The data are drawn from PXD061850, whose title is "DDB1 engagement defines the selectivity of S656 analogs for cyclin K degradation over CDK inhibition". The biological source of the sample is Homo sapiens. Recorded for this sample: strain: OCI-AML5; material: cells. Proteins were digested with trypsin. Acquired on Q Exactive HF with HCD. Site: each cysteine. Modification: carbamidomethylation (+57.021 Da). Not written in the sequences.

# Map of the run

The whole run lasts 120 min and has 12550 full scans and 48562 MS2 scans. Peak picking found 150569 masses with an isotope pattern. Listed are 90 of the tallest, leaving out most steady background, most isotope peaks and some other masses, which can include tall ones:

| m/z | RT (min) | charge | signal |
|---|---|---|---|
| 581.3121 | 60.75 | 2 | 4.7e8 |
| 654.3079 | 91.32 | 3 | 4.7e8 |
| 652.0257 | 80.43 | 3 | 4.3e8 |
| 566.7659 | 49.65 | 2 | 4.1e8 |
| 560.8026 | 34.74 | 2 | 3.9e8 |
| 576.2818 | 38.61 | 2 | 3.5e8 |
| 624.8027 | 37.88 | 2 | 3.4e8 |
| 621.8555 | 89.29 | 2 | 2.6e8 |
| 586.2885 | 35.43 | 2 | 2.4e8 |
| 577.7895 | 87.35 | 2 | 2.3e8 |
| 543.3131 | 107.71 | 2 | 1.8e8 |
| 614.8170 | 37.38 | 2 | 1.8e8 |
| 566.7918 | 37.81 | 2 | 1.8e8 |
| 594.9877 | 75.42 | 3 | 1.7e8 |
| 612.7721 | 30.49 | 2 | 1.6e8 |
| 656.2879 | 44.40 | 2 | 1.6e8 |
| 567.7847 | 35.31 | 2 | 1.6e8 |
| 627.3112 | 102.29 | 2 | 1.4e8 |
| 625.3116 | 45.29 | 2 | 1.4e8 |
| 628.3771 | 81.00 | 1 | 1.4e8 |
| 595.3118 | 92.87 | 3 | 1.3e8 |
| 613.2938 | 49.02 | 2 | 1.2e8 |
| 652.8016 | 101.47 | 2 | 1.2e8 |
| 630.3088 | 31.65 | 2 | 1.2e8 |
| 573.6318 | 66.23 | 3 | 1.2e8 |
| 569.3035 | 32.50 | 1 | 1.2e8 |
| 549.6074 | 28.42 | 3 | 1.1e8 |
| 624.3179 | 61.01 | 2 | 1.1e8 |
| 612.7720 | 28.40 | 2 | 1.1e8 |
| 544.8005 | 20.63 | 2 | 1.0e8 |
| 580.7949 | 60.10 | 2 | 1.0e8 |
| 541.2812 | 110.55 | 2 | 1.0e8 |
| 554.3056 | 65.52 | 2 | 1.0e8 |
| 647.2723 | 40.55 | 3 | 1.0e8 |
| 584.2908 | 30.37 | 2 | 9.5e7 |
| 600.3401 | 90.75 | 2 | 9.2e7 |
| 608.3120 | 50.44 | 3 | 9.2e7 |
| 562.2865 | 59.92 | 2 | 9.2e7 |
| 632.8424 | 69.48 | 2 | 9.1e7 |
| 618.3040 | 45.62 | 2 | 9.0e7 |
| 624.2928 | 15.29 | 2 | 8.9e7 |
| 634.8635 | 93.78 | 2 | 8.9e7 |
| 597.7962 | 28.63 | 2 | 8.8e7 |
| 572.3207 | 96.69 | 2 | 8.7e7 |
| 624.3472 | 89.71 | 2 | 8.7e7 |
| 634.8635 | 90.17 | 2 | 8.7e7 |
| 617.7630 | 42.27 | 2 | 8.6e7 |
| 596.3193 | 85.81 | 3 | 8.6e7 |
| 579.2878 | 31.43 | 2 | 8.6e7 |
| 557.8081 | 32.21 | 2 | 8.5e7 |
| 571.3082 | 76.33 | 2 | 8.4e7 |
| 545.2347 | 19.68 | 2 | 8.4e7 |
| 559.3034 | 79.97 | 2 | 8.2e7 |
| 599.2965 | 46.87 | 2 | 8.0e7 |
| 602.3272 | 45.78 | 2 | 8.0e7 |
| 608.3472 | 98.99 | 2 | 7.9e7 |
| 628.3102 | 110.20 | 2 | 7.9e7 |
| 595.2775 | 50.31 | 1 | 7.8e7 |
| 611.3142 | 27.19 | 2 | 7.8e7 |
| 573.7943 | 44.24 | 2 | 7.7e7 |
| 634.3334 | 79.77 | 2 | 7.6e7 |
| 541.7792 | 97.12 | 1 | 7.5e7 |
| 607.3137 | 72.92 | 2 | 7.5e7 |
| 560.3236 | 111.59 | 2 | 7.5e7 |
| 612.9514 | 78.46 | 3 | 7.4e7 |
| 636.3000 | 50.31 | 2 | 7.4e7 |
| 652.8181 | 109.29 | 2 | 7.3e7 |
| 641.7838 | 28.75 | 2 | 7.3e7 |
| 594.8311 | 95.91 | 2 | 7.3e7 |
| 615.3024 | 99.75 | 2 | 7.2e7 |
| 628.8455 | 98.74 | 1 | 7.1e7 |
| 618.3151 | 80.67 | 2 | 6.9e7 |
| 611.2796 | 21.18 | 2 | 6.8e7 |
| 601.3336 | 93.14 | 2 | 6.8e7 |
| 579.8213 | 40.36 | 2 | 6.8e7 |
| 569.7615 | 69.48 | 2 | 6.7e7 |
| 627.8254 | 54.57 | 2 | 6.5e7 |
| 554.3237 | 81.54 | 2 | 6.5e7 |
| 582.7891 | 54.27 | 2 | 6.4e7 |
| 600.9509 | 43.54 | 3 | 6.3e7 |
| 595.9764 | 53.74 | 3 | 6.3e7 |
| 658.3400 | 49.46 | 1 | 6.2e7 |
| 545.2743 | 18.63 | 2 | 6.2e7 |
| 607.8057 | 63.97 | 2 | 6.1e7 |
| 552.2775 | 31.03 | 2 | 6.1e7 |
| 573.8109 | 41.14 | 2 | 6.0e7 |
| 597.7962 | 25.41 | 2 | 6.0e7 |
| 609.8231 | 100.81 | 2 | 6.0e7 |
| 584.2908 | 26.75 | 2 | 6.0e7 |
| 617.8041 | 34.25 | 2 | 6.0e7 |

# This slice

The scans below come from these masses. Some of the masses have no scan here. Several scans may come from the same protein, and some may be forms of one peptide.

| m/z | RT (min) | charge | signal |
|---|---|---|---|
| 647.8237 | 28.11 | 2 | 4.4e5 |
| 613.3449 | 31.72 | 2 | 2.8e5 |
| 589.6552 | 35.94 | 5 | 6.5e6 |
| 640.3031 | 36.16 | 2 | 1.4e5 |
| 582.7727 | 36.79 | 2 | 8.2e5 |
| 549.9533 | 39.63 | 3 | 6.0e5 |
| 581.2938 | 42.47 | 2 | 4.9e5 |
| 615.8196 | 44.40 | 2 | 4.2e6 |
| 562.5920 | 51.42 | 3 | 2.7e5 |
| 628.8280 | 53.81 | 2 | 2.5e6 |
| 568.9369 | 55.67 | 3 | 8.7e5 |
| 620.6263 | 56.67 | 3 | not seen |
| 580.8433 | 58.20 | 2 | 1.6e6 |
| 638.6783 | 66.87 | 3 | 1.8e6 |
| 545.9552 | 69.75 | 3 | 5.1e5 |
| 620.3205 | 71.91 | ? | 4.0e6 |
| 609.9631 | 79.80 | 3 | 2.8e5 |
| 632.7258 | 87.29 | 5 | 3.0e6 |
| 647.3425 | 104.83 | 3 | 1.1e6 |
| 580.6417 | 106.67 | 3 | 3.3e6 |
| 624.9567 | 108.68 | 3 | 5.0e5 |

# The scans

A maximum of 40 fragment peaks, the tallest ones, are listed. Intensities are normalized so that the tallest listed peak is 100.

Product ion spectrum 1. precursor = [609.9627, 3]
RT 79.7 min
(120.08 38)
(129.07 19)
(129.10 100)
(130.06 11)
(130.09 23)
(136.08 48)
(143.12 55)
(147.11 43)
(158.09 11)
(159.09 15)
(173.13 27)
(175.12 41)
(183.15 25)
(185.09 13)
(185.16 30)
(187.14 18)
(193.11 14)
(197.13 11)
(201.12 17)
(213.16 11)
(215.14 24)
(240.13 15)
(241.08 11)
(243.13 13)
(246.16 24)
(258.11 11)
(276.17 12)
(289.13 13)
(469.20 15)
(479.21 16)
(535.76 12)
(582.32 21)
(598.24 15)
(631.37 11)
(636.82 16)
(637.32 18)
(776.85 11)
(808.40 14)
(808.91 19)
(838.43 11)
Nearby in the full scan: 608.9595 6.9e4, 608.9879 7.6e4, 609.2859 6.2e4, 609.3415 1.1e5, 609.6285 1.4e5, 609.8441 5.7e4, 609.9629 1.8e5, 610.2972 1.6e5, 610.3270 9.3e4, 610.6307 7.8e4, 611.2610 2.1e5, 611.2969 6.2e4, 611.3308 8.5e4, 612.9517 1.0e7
Possible sequences:
1. DPQQEPMEEIENLKK (90%)
From: Pericentriolar material 1 protein (PCM1, Q15154)
What each peak is:
- y1-H2O, 129.10
- y1-NH3, 130.09
- y1, 147.11
- a2, 185.09
- b4, 469.20
- b5, 598.24
- y5, 631.37
- y13++, 808.40
- y13++ 13C, 808.91

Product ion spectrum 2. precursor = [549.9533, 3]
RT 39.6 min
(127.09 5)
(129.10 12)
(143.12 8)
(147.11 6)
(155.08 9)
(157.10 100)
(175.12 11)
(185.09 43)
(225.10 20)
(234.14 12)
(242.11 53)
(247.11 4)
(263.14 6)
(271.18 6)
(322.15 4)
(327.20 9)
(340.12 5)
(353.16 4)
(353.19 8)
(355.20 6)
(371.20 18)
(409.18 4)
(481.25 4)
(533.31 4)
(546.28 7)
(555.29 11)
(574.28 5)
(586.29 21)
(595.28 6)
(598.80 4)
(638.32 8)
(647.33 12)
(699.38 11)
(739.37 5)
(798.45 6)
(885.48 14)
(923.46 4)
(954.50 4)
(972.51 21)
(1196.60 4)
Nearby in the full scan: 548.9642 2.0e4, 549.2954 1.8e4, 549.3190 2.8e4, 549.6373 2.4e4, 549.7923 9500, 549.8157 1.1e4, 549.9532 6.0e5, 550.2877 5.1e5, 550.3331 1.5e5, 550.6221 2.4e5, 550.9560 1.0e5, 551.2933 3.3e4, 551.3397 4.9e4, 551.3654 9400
Possible sequences:
1. [Delta:H(2)C(2)]-SAGLPSHSSVISQHSK (85%)
From: Alpha-ketoglutarate dehydrogenase component 4 (KGD4, P82909)
What each peak is:
- y1-H2O, 129.10
- y1, 147.11
- a2, 157.10
- b2, 185.09
- int SH, 225.10
- y2, 234.14
- b3, 242.11
- int PSH, 322.15
- a4, 327.20
- int SQH, 353.16
- y3-H2O, 353.19
- b4, 355.20
- y3, 371.20
- int PSHS, 409.18
- y4-H2O, 481.25
- y10-H2O++, 546.28
- y10++, 555.29
- y5, 586.29
- int PSHSSV, 595.28
- y11++, 598.80
- y12-H2O++, 638.32
- y12++, 647.33
- y6, 699.38
- y7, 798.45
- y8, 885.48
- y9-H2O, 954.50
- y9, 972.51
- y11, 1196.60

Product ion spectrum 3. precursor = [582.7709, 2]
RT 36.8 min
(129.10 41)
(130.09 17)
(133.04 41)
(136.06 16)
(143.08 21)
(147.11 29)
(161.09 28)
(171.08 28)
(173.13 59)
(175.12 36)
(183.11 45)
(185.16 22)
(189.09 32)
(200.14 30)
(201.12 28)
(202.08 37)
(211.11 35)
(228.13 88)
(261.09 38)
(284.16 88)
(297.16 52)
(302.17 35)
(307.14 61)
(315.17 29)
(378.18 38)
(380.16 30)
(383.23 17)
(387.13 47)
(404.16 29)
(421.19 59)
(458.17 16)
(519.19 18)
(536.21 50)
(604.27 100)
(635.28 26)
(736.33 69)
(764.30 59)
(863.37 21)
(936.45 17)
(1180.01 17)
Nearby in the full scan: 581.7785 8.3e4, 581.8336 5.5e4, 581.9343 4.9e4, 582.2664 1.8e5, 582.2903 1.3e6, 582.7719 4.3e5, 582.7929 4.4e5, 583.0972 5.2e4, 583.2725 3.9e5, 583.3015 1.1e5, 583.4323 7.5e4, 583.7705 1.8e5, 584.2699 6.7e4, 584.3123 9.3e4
Possible sequences:
1. STLVCPECAK (99%)
From: Ubiquitin carboxyl-terminal hydrolase 15 (USP15, Q9Y4E8) (or a close relative)
What each peak is:
- y1-H2O, 129.10
- y1-NH3, 130.09
- imm. C(cam), 133.04
- y1, 147.11
- a2, 161.09
- b2-H2O, 171.08
- b2, 189.09
- y2-H2O, 200.14
- y2-NH3, 201.12
- b3-H2O, 284.16
- b3, 302.17
- y3, 378.18
- b4-H2O, 383.23
- int CPE, 387.13
- int PECA, 458.17
- y5, 604.27
- y6, 764.30
- y7, 863.37
Probable co-eluting peptide: INSITVDNCK/2 at m/z 582.29, with b2 228.13, y2 307.14, b3 315.17, y3 421.19, y4 536.21, y5 635.28, y6 736.33, y8 936.45

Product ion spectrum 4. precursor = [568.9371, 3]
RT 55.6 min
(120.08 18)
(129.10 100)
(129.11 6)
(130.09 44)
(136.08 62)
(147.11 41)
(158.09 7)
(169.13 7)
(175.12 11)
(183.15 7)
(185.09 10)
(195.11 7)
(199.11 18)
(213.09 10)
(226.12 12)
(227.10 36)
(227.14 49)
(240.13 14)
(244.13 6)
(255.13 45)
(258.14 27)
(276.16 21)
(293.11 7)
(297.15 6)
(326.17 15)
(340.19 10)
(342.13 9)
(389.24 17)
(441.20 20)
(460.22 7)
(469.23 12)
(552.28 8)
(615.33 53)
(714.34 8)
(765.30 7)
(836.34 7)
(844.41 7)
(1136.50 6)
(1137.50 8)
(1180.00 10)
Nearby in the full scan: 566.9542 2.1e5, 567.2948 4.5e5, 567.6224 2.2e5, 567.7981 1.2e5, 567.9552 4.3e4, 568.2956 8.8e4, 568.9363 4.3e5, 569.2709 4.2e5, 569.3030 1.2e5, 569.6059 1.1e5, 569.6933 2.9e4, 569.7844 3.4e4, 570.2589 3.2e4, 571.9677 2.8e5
Possible sequences:
1. [Delta:H(2)C(2)]-LDADKYENDPELEK (90%)
From: Acireductone dioxygenase (ADI1, Q9BV57)
What each peak is:
- y1-H2O, 129.10
- y1-NH3, 130.09
- imm. Y, 136.08
- y1, 147.11
- int DP-CO, 185.09
- int PE-CO, 199.11
- int DP, 213.09
- int PE, 227.10
- a2, 227.14
- int DK, 244.13
- b2, 255.13
- y2-H2O, 258.14
- y2, 276.16
- int YE, 293.11
- b3, 326.17
- int PEL, 340.19
- int DPE, 342.13
- y3, 389.24
- b4, 441.20
- int PELE, 469.23
- y5, 615.33
- b6-H2O, 714.34
- y7, 844.41
- y9, 1136.50
- y9 13C, 1137.50

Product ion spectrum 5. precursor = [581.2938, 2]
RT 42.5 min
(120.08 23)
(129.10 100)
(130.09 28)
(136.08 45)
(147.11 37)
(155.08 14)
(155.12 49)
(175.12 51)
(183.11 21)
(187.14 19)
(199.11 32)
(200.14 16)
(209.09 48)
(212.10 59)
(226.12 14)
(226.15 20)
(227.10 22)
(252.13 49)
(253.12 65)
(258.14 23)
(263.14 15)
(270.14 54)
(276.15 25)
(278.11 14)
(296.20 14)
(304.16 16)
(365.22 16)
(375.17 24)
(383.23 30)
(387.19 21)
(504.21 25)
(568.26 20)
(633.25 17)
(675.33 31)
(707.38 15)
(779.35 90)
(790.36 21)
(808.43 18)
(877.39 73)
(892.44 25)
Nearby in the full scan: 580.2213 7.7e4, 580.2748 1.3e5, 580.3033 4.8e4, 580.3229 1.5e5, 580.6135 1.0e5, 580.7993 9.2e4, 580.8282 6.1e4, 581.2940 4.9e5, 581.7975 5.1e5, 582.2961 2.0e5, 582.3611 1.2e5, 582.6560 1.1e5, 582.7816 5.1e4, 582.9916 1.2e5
Possible sequences:
1. [Delta:H(2)C(2)]-DKLPNYEEK (75%)
From: Acireductone dioxygenase (ADI1, Q9BV57), if the peptide is right
What each peak is:
- y1-H2O, 129.10
- y1-NH3, 130.09
- imm. Y, 136.08
- y1, 147.11
- int PN, 212.10
- b2-H2O, 252.13
- b2-NH3, 253.12
- y2-H2O, 258.14
- b2, 270.14
- y2, 276.15
- int NY, 278.11
- b3-H2O, 365.22
- int PNY, 375.17
- b3, 383.23
- y3-H2O, 387.19
- int PNYE, 504.21
- y4, 568.26
- int PNYEE, 633.25
- y6, 779.35
- y7, 892.44

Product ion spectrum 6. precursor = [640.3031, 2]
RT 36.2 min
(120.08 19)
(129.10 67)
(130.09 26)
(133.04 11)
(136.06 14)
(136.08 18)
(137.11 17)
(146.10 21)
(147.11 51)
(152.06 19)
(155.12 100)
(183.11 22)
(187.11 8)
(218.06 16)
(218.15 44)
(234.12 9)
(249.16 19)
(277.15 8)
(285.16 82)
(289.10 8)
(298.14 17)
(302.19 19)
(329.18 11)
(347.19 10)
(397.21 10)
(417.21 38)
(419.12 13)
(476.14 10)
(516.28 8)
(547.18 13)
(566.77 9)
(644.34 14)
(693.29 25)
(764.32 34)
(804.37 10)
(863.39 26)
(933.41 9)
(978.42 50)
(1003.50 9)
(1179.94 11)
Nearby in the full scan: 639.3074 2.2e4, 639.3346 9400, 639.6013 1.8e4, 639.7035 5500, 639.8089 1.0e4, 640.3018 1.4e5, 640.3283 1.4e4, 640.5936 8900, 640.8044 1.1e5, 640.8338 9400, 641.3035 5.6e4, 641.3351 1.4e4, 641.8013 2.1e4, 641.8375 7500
Possible sequences:
1. [Delta:H(2)C(2)]-FKDVAGCEEAK (90%)
From: Mitochondrial inner membrane m-AAA protease component AFG3L2 (AFG3L2, Q9Y4W6)
What each peak is:
- imm. F, 120.08
- y1-H2O, 129.10
- y1-NH3, 130.09
- imm. C(cam), 133.04
- a1, 146.10
- y1, 147.11
- int GC, 218.06
- y2, 218.15
- b2-NH3, 285.16
- int AGC, 289.10
- b2, 302.19
- y3-H2O, 329.18
- y3, 347.19
- b3, 417.21
- int CEE, 419.12
- int GCEE, 476.14
- b4, 516.28
- b6, 644.34
- y6, 693.29
- y7, 764.32
- b7, 804.37
- y8, 863.39
- b8, 933.41
- y9, 978.42

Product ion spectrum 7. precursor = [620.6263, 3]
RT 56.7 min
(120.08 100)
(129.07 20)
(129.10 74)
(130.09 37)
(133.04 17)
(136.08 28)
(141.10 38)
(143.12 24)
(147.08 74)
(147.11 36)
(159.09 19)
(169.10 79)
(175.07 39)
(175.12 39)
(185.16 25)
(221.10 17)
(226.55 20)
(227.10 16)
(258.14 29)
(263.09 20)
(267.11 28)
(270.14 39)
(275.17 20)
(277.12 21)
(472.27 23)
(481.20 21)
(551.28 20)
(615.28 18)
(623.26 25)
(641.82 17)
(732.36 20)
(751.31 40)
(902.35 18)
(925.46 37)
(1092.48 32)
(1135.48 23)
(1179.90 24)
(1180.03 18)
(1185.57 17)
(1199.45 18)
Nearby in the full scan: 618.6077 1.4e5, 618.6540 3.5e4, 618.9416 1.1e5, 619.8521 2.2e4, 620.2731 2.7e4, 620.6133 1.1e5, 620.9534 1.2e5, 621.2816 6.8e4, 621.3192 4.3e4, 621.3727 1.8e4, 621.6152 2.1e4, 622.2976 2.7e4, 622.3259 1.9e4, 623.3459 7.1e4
Possible sequences: no peptide assigned

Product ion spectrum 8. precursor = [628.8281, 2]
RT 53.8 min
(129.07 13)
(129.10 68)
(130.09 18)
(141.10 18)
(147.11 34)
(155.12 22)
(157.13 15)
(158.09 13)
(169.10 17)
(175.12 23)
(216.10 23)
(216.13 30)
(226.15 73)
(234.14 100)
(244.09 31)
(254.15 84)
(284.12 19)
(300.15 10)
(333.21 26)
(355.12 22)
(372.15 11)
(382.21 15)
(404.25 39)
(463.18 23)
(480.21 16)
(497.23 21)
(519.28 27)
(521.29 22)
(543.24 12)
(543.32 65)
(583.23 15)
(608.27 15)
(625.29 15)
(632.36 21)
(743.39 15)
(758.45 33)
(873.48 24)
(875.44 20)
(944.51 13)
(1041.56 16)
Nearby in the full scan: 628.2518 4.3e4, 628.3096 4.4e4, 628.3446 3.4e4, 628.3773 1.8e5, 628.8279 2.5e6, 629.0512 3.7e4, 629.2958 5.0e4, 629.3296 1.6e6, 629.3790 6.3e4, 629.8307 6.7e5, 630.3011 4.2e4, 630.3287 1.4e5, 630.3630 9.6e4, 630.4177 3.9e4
Possible sequences:
1. [Delta:H(2)C(2)]-LNQDQLDAVSK (90%)
From: Caprin-1 (CAPRIN1, Q14444)
What each peak is:
- y1-H2O, 129.10
- y1-NH3, 130.09
- y1, 147.11
- int QD-CO, 216.10
- y2-H2O, 216.13
- a2, 226.15
- y2, 234.14
- int QD, 244.09
- b2, 254.15
- int LDA, 300.15
- y3, 333.21
- int QDQ, 372.15
- b3, 382.21
- y4, 404.25
- b4-NH3, 480.21
- b4, 497.23
- y5, 519.28
- b5-NH3, 608.27
- b5, 625.29
- y6, 632.36
- y7-NH3, 743.39
- y8, 875.44

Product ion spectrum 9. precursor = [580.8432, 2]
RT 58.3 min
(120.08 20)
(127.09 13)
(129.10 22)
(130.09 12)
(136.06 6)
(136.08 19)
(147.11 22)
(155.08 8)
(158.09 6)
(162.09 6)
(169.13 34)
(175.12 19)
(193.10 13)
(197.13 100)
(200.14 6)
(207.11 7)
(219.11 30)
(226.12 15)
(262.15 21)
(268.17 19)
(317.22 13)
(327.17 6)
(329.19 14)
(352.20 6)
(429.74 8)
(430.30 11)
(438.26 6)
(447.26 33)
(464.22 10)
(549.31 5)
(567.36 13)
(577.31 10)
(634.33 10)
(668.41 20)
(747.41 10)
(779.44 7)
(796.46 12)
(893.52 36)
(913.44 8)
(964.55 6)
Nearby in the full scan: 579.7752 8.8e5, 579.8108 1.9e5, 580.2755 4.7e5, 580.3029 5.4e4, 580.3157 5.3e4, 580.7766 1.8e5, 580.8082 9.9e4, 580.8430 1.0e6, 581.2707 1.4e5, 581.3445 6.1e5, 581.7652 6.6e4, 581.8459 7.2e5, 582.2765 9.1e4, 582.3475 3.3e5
Possible sequences:
1. [Delta:H(2)C(2)]-LGAPQTHLGLK (85%)
From: EF-hand domain-containing protein D2 (EFHD2, Q96C19) (or a close relative)
What each peak is:
- y1-H2O, 129.10
- y1-NH3, 130.09
- y1, 147.11
- a2, 169.13
- b2, 197.13
- int PQ, 226.12
- b3, 268.17
- y3, 317.22
- int PQT, 327.17
- int THL, 352.20
- y4, 430.30
- y8-H2O++, 438.26
- y8++, 447.26
- int PQTH, 464.22
- y5, 567.36
- int PQTHL, 577.31
- int PQTHLG, 634.33
- y6, 668.41
- y7-NH3, 779.44
- y7, 796.46
- y8, 893.52
- y9, 964.55

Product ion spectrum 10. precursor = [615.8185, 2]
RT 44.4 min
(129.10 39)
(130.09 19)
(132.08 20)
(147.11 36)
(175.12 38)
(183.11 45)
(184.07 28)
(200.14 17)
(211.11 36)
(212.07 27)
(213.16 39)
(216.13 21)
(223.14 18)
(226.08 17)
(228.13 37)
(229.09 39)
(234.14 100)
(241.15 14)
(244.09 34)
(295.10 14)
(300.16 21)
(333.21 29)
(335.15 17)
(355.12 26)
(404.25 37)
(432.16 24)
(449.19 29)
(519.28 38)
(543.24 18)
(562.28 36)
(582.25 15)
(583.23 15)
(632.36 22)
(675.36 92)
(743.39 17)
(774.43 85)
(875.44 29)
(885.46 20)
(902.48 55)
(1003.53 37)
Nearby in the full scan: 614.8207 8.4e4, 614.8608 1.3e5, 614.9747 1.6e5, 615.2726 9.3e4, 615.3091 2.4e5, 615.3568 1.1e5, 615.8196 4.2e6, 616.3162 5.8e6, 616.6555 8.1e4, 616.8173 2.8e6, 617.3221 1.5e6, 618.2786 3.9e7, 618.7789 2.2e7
Relative to scan 8, the neutral mass is about 26.02 Da lighter. The peaks in common include scan 8's y1, y2, y3, y4, y5, y6 and y8. Moved by the same mass: that scan's b2 to 228.13.
Possible sequences:
1. LNQDQLDAVSK (99%)
From: Caprin-1 (CAPRIN1, Q14444)
What each peak is:
- y1-H2O, 129.10
- y1-NH3, 130.09
- y1, 147.11
- a2, 200.14
- b2-NH3, 211.11
- y2-H2O, 216.13
- b2, 228.13
- y2, 234.14
- int LDA, 300.16
- y3, 333.21
- y4, 404.25
- y5, 519.28
- b5-NH3, 582.25
- y6, 632.36
- y7-NH3, 743.39
- y8, 875.44
Probable co-eluting peptide: NNTQVLINCR/2 at m/z 616.32, with y1 175.12, b2 229.09, y2 335.15, y3 449.19, y4 562.28, y5 675.36, y6 774.43, y7 902.48, y8 1003.53

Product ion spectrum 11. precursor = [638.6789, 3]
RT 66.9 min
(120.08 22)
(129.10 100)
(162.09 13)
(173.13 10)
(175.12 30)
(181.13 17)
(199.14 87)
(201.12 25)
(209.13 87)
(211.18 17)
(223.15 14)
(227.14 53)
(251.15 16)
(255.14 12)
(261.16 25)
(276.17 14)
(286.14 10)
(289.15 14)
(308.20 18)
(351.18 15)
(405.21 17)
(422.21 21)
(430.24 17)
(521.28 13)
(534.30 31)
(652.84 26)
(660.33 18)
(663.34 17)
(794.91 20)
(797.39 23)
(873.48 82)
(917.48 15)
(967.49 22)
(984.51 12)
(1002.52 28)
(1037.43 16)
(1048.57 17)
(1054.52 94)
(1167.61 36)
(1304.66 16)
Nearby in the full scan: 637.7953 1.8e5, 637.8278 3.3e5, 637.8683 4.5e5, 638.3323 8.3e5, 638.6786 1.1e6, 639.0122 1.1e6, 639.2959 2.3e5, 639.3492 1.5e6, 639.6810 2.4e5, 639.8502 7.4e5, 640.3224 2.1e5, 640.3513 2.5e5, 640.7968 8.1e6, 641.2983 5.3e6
Possible sequences:
1. VASSRISDTHLAEIMVGK (55%)
From: Spindlin-3 (SPIN3, Q5JUX0), if the peptide is right
What each peak is:
- y1-H2O, 129.10
- b9, 917.48
- b10, 1054.52
- b11, 1167.61
Probable co-eluting peptide: FKEPLPEYVR/2 at m/z 639.35, with y1 175.12, b2 276.17, b3 405.21, y5 663.34, y7 873.48, y8 1002.52

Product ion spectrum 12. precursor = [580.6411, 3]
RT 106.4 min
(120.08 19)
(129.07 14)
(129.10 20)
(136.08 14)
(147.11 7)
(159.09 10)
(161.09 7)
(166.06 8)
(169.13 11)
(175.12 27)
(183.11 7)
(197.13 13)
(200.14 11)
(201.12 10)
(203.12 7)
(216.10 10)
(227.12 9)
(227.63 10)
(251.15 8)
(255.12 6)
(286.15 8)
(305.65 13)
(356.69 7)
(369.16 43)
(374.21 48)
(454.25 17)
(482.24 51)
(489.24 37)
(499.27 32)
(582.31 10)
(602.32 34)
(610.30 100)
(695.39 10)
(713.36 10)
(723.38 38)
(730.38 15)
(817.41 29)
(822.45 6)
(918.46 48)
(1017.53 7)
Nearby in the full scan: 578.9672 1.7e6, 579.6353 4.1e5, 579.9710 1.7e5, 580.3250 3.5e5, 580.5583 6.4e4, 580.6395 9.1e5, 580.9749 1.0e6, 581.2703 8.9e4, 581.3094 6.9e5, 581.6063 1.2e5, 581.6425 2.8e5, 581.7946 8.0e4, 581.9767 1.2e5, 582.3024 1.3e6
Possible sequences:
1. KQDHTIVDTVLM[Oxidation]APR (90%)
From: Integrin beta-4 (ITGB4, P16144)
What each peak is:
- b2-H2O++, 120.08
- y1, 175.12
- b5++, 305.65
- a5, 582.31
- b5, 610.30
- a6, 695.39
- b6, 723.38
- b7, 822.45
- y9, 1017.53

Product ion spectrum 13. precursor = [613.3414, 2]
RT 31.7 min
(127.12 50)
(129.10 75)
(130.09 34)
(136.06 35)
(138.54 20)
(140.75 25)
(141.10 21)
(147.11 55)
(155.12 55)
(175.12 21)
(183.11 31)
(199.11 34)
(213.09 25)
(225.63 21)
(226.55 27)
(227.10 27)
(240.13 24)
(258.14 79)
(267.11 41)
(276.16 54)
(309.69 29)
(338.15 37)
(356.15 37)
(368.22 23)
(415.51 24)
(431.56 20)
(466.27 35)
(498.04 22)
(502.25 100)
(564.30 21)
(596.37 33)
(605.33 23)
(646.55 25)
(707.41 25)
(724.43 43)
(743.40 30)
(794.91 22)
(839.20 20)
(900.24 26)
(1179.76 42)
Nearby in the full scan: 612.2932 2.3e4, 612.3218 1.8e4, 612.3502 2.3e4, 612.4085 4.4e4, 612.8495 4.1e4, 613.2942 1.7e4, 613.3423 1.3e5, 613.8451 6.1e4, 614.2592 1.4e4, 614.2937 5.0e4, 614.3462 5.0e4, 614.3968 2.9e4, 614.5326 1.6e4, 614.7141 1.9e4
Possible sequences:
1. [Delta:H(2)C(2)]-KTQVLQPEEK (30%)
From: Mitochondrial inner membrane m-AAA protease component AFG3L2 (AFG3L2, Q9Y4W6), if the peptide is right
What each peak is:
- a1, 127.12
- y1-H2O, 129.10
- y1-NH3, 130.09
- y1, 147.11
- b1, 155.12
- int PE-CO, 199.11
- int PE, 227.10
- y2-H2O, 258.14
- y2, 276.16
- int PEE, 356.15
- b4-NH3, 466.27
- y4, 502.25
- b5, 596.37
- b6-NH3, 707.41
- b6, 724.43
- y6, 743.40

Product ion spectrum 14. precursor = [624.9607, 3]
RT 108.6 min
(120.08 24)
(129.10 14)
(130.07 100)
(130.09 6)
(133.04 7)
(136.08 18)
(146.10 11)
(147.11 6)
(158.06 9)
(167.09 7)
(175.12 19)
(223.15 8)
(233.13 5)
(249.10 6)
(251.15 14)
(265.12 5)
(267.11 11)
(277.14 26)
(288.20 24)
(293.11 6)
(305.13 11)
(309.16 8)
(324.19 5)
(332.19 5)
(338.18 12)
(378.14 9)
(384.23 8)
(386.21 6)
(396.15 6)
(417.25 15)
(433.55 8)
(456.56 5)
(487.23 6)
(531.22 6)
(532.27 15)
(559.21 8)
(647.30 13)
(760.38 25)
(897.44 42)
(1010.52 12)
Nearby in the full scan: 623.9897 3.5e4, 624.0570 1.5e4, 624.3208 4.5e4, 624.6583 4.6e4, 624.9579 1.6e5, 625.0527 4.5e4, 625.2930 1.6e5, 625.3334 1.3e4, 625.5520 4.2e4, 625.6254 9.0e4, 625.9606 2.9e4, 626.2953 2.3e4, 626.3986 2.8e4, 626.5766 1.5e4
Possible sequences:
1. [Delta:H(2)C(2)]-MFYEEHLHLDDEIR (90%)
From: Acireductone dioxygenase (ADI1, Q9BV57)
What each peak is:
- imm. F, 120.08
- a1, 130.07
- imm. Y, 136.08
- b1, 158.06
- y1, 175.12
- int HL-CO, 223.15
- int EH-H2O, 249.10
- int HL, 251.15
- int YE-CO, 265.12
- int EH, 267.11
- a2, 277.14
- y2, 288.20
- int YE, 293.11
- b2, 305.13
- int EEH-H2O, 378.14
- int EEH, 396.15
- y3, 417.25
- y4, 532.27
- int YEEH, 559.21
- y5, 647.30
- y6, 760.38
- y7, 897.44
- y8, 1010.52

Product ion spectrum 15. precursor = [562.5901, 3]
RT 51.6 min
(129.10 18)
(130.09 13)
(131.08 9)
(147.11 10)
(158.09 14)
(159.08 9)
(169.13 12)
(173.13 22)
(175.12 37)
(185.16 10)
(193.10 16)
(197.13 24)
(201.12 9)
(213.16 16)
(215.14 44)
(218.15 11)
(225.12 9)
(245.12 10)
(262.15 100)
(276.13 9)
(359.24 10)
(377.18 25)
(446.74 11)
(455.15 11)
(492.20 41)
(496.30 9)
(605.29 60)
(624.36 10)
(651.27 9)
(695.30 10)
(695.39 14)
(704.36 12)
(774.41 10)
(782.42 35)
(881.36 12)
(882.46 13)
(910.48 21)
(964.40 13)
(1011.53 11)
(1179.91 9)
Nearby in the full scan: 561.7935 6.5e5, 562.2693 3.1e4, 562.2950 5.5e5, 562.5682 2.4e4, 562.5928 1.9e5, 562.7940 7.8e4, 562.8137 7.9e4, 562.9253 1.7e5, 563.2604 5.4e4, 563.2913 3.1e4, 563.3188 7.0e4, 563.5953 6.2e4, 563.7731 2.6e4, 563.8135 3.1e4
Possible sequences:
1. [Delta:H(2)C(2)]-TLHSDDEGTVLDDSR (60%)
From: AH receptor-interacting protein (AIP, O00170), if the peptide is right
What each peak is:
- int GT-CO, 131.08
- y1-NH3, 158.09
- int GT, 159.08
- int TV-CO, 173.13
- y1, 175.12
- int TV, 201.12
- a2, 213.16
- y2-NH3, 245.12
- y2, 262.15
- y3, 377.18
- int HSDD, 455.15
- y4, 492.20
- y5, 605.29
- b6, 695.30
- y6, 704.36
- b8, 881.36
- b9-H2O, 964.40

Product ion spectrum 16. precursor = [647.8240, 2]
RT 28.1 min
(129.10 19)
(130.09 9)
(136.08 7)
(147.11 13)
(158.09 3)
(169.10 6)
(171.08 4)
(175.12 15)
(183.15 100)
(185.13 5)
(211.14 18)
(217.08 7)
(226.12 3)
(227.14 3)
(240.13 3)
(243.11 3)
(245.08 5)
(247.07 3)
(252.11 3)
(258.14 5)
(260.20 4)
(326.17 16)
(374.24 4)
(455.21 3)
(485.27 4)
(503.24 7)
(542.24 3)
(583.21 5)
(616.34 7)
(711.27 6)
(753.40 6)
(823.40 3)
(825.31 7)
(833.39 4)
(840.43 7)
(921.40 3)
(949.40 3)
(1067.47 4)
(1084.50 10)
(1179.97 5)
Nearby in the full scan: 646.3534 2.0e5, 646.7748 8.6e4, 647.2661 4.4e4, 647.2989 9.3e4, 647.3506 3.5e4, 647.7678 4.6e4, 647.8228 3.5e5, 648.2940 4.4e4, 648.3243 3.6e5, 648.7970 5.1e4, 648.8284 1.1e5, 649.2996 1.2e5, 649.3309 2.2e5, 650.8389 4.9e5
Possible sequences:
1. [Delta:H(2)C(2)]-ALDESHNQNLK (85%)
From: Serine/threonine-protein kinase 10 (STK10, O94804)
What each peak is:
- y1-H2O, 129.10
- y1-NH3, 130.09
- y1, 147.11
- a2, 183.15
- b2, 211.14
- int ES, 217.08
- int NQ, 243.11
- int DE, 245.08
- int HN, 252.11
- y2, 260.20
- b3, 326.17
- y3, 374.24
- b4, 455.21
- y4-NH3, 485.27
- b5, 542.24
- y5, 616.34
- y6, 753.40
- y7-NH3, 823.40
- y7, 840.43
- b8, 921.40
- y9-NH3, 1067.47
- y9, 1084.50

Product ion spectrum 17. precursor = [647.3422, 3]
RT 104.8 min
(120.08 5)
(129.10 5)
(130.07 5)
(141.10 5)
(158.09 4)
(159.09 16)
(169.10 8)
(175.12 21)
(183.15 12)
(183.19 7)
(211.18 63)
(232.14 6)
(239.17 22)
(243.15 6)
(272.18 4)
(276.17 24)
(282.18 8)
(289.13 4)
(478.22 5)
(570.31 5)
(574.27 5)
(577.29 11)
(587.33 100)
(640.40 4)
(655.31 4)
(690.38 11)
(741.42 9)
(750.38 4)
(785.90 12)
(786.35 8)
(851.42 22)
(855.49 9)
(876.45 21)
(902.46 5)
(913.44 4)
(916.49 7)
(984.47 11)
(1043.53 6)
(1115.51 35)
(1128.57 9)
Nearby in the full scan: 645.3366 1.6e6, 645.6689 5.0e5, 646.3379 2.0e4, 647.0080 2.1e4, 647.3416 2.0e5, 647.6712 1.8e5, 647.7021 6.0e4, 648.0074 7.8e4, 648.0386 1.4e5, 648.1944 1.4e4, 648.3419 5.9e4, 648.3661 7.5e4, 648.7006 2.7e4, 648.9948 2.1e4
Possible sequences:
1. [Delta:H(2)C(2)]-VLSTSSTLTRDYNSLTR (35%)
From: Integrin beta-4 (ITGB4, P16144), if the peptide is right
What each peak is:
- y1-NH3, 158.09
- y1, 175.12
- a2, 211.18
- b2, 239.17
- y2, 276.17
- y15++, 851.42
- b9, 916.49

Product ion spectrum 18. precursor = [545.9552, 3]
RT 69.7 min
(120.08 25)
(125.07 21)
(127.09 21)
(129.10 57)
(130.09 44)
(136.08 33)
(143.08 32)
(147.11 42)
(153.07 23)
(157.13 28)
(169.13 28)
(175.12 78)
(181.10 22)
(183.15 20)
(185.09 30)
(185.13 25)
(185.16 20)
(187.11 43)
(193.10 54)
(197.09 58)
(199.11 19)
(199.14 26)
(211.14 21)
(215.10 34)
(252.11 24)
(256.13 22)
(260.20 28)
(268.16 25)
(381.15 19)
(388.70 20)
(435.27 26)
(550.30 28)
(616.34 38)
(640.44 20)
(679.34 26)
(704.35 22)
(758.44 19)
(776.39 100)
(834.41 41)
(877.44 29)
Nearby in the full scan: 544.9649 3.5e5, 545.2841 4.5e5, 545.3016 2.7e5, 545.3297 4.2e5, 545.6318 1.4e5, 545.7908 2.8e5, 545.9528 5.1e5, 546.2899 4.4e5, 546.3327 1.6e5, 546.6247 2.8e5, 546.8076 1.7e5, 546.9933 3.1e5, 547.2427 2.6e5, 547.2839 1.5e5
Possible sequences:
1. VPPPPQSVSMAEQLR (60%)
From: SHC-transforming protein 1 (SHC1, P29353), if the peptide is right
What each peak is:
- a2, 169.13
- y1, 175.12
- b6, 616.34
- y7, 834.41

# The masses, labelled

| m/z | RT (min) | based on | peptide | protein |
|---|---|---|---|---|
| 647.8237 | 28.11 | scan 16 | [Delta:H(2)C(2)]-ALDESHNQNLK | STK10 |
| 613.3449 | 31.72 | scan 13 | [Delta:H(2)C(2)]-KTQVLQPEEK (only a guess) | AFG3L2, if the peptide is right |
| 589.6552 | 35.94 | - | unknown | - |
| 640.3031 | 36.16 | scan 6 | [Delta:H(2)C(2)]-FKDVAGCEEAK | AFG3L2 |
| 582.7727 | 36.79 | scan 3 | STLVCPECAK | USP15 (or a close relative) |
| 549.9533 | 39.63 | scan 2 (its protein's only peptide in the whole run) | [Delta:H(2)C(2)]-SAGLPSHSSVISQHSK | KGD4 (rests on one peptide) |
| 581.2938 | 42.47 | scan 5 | [Delta:H(2)C(2)]-DKLPNYEEK (uncertain) | ADI1, if the peptide is right |
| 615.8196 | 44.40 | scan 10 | LNQDQLDAVSK | CAPRIN1 |
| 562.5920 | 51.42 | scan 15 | [Delta:H(2)C(2)]-TLHSDDEGTVLDDSR (uncertain) | AIP, if the peptide is right |
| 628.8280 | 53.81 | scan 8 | [Delta:H(2)C(2)]-LNQDQLDAVSK | CAPRIN1 |
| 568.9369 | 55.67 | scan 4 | [Delta:H(2)C(2)]-LDADKYENDPELEK | ADI1 |
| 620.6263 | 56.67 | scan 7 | unknown | - |
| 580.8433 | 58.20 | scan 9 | [Delta:H(2)C(2)]-LGAPQTHLGLK | EFHD2 (or a close relative) |
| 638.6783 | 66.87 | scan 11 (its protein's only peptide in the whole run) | VASSRISDTHLAEIMVGK (uncertain) | SPIN3, if the peptide is right (rests on one peptide) |
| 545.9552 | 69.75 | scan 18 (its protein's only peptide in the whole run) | VPPPPQSVSMAEQLR (uncertain) | SHC1, if the peptide is right (rests on one peptide) |
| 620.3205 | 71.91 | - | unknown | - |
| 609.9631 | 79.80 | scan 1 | DPQQEPMEEIENLKK | PCM1 |
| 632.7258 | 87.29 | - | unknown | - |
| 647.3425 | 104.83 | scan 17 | [Delta:H(2)C(2)]-VLSTSSTLTRDYNSLTR (only a guess) | ITGB4, if the peptide is right |
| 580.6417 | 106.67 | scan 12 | KQDHTIVDTVLM[Oxidation]APR | ITGB4 |
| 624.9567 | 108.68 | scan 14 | [Delta:H(2)C(2)]-MFYEEHLHLDDEIR | ADI1 |

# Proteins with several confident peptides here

- Scans 4 and 14: 2 peptides of Acireductone dioxygenase (ADI1, Q9BV57). These scans cover residues 41-54 and 83-96 of its 179 residues. Scan 5 may belong here too.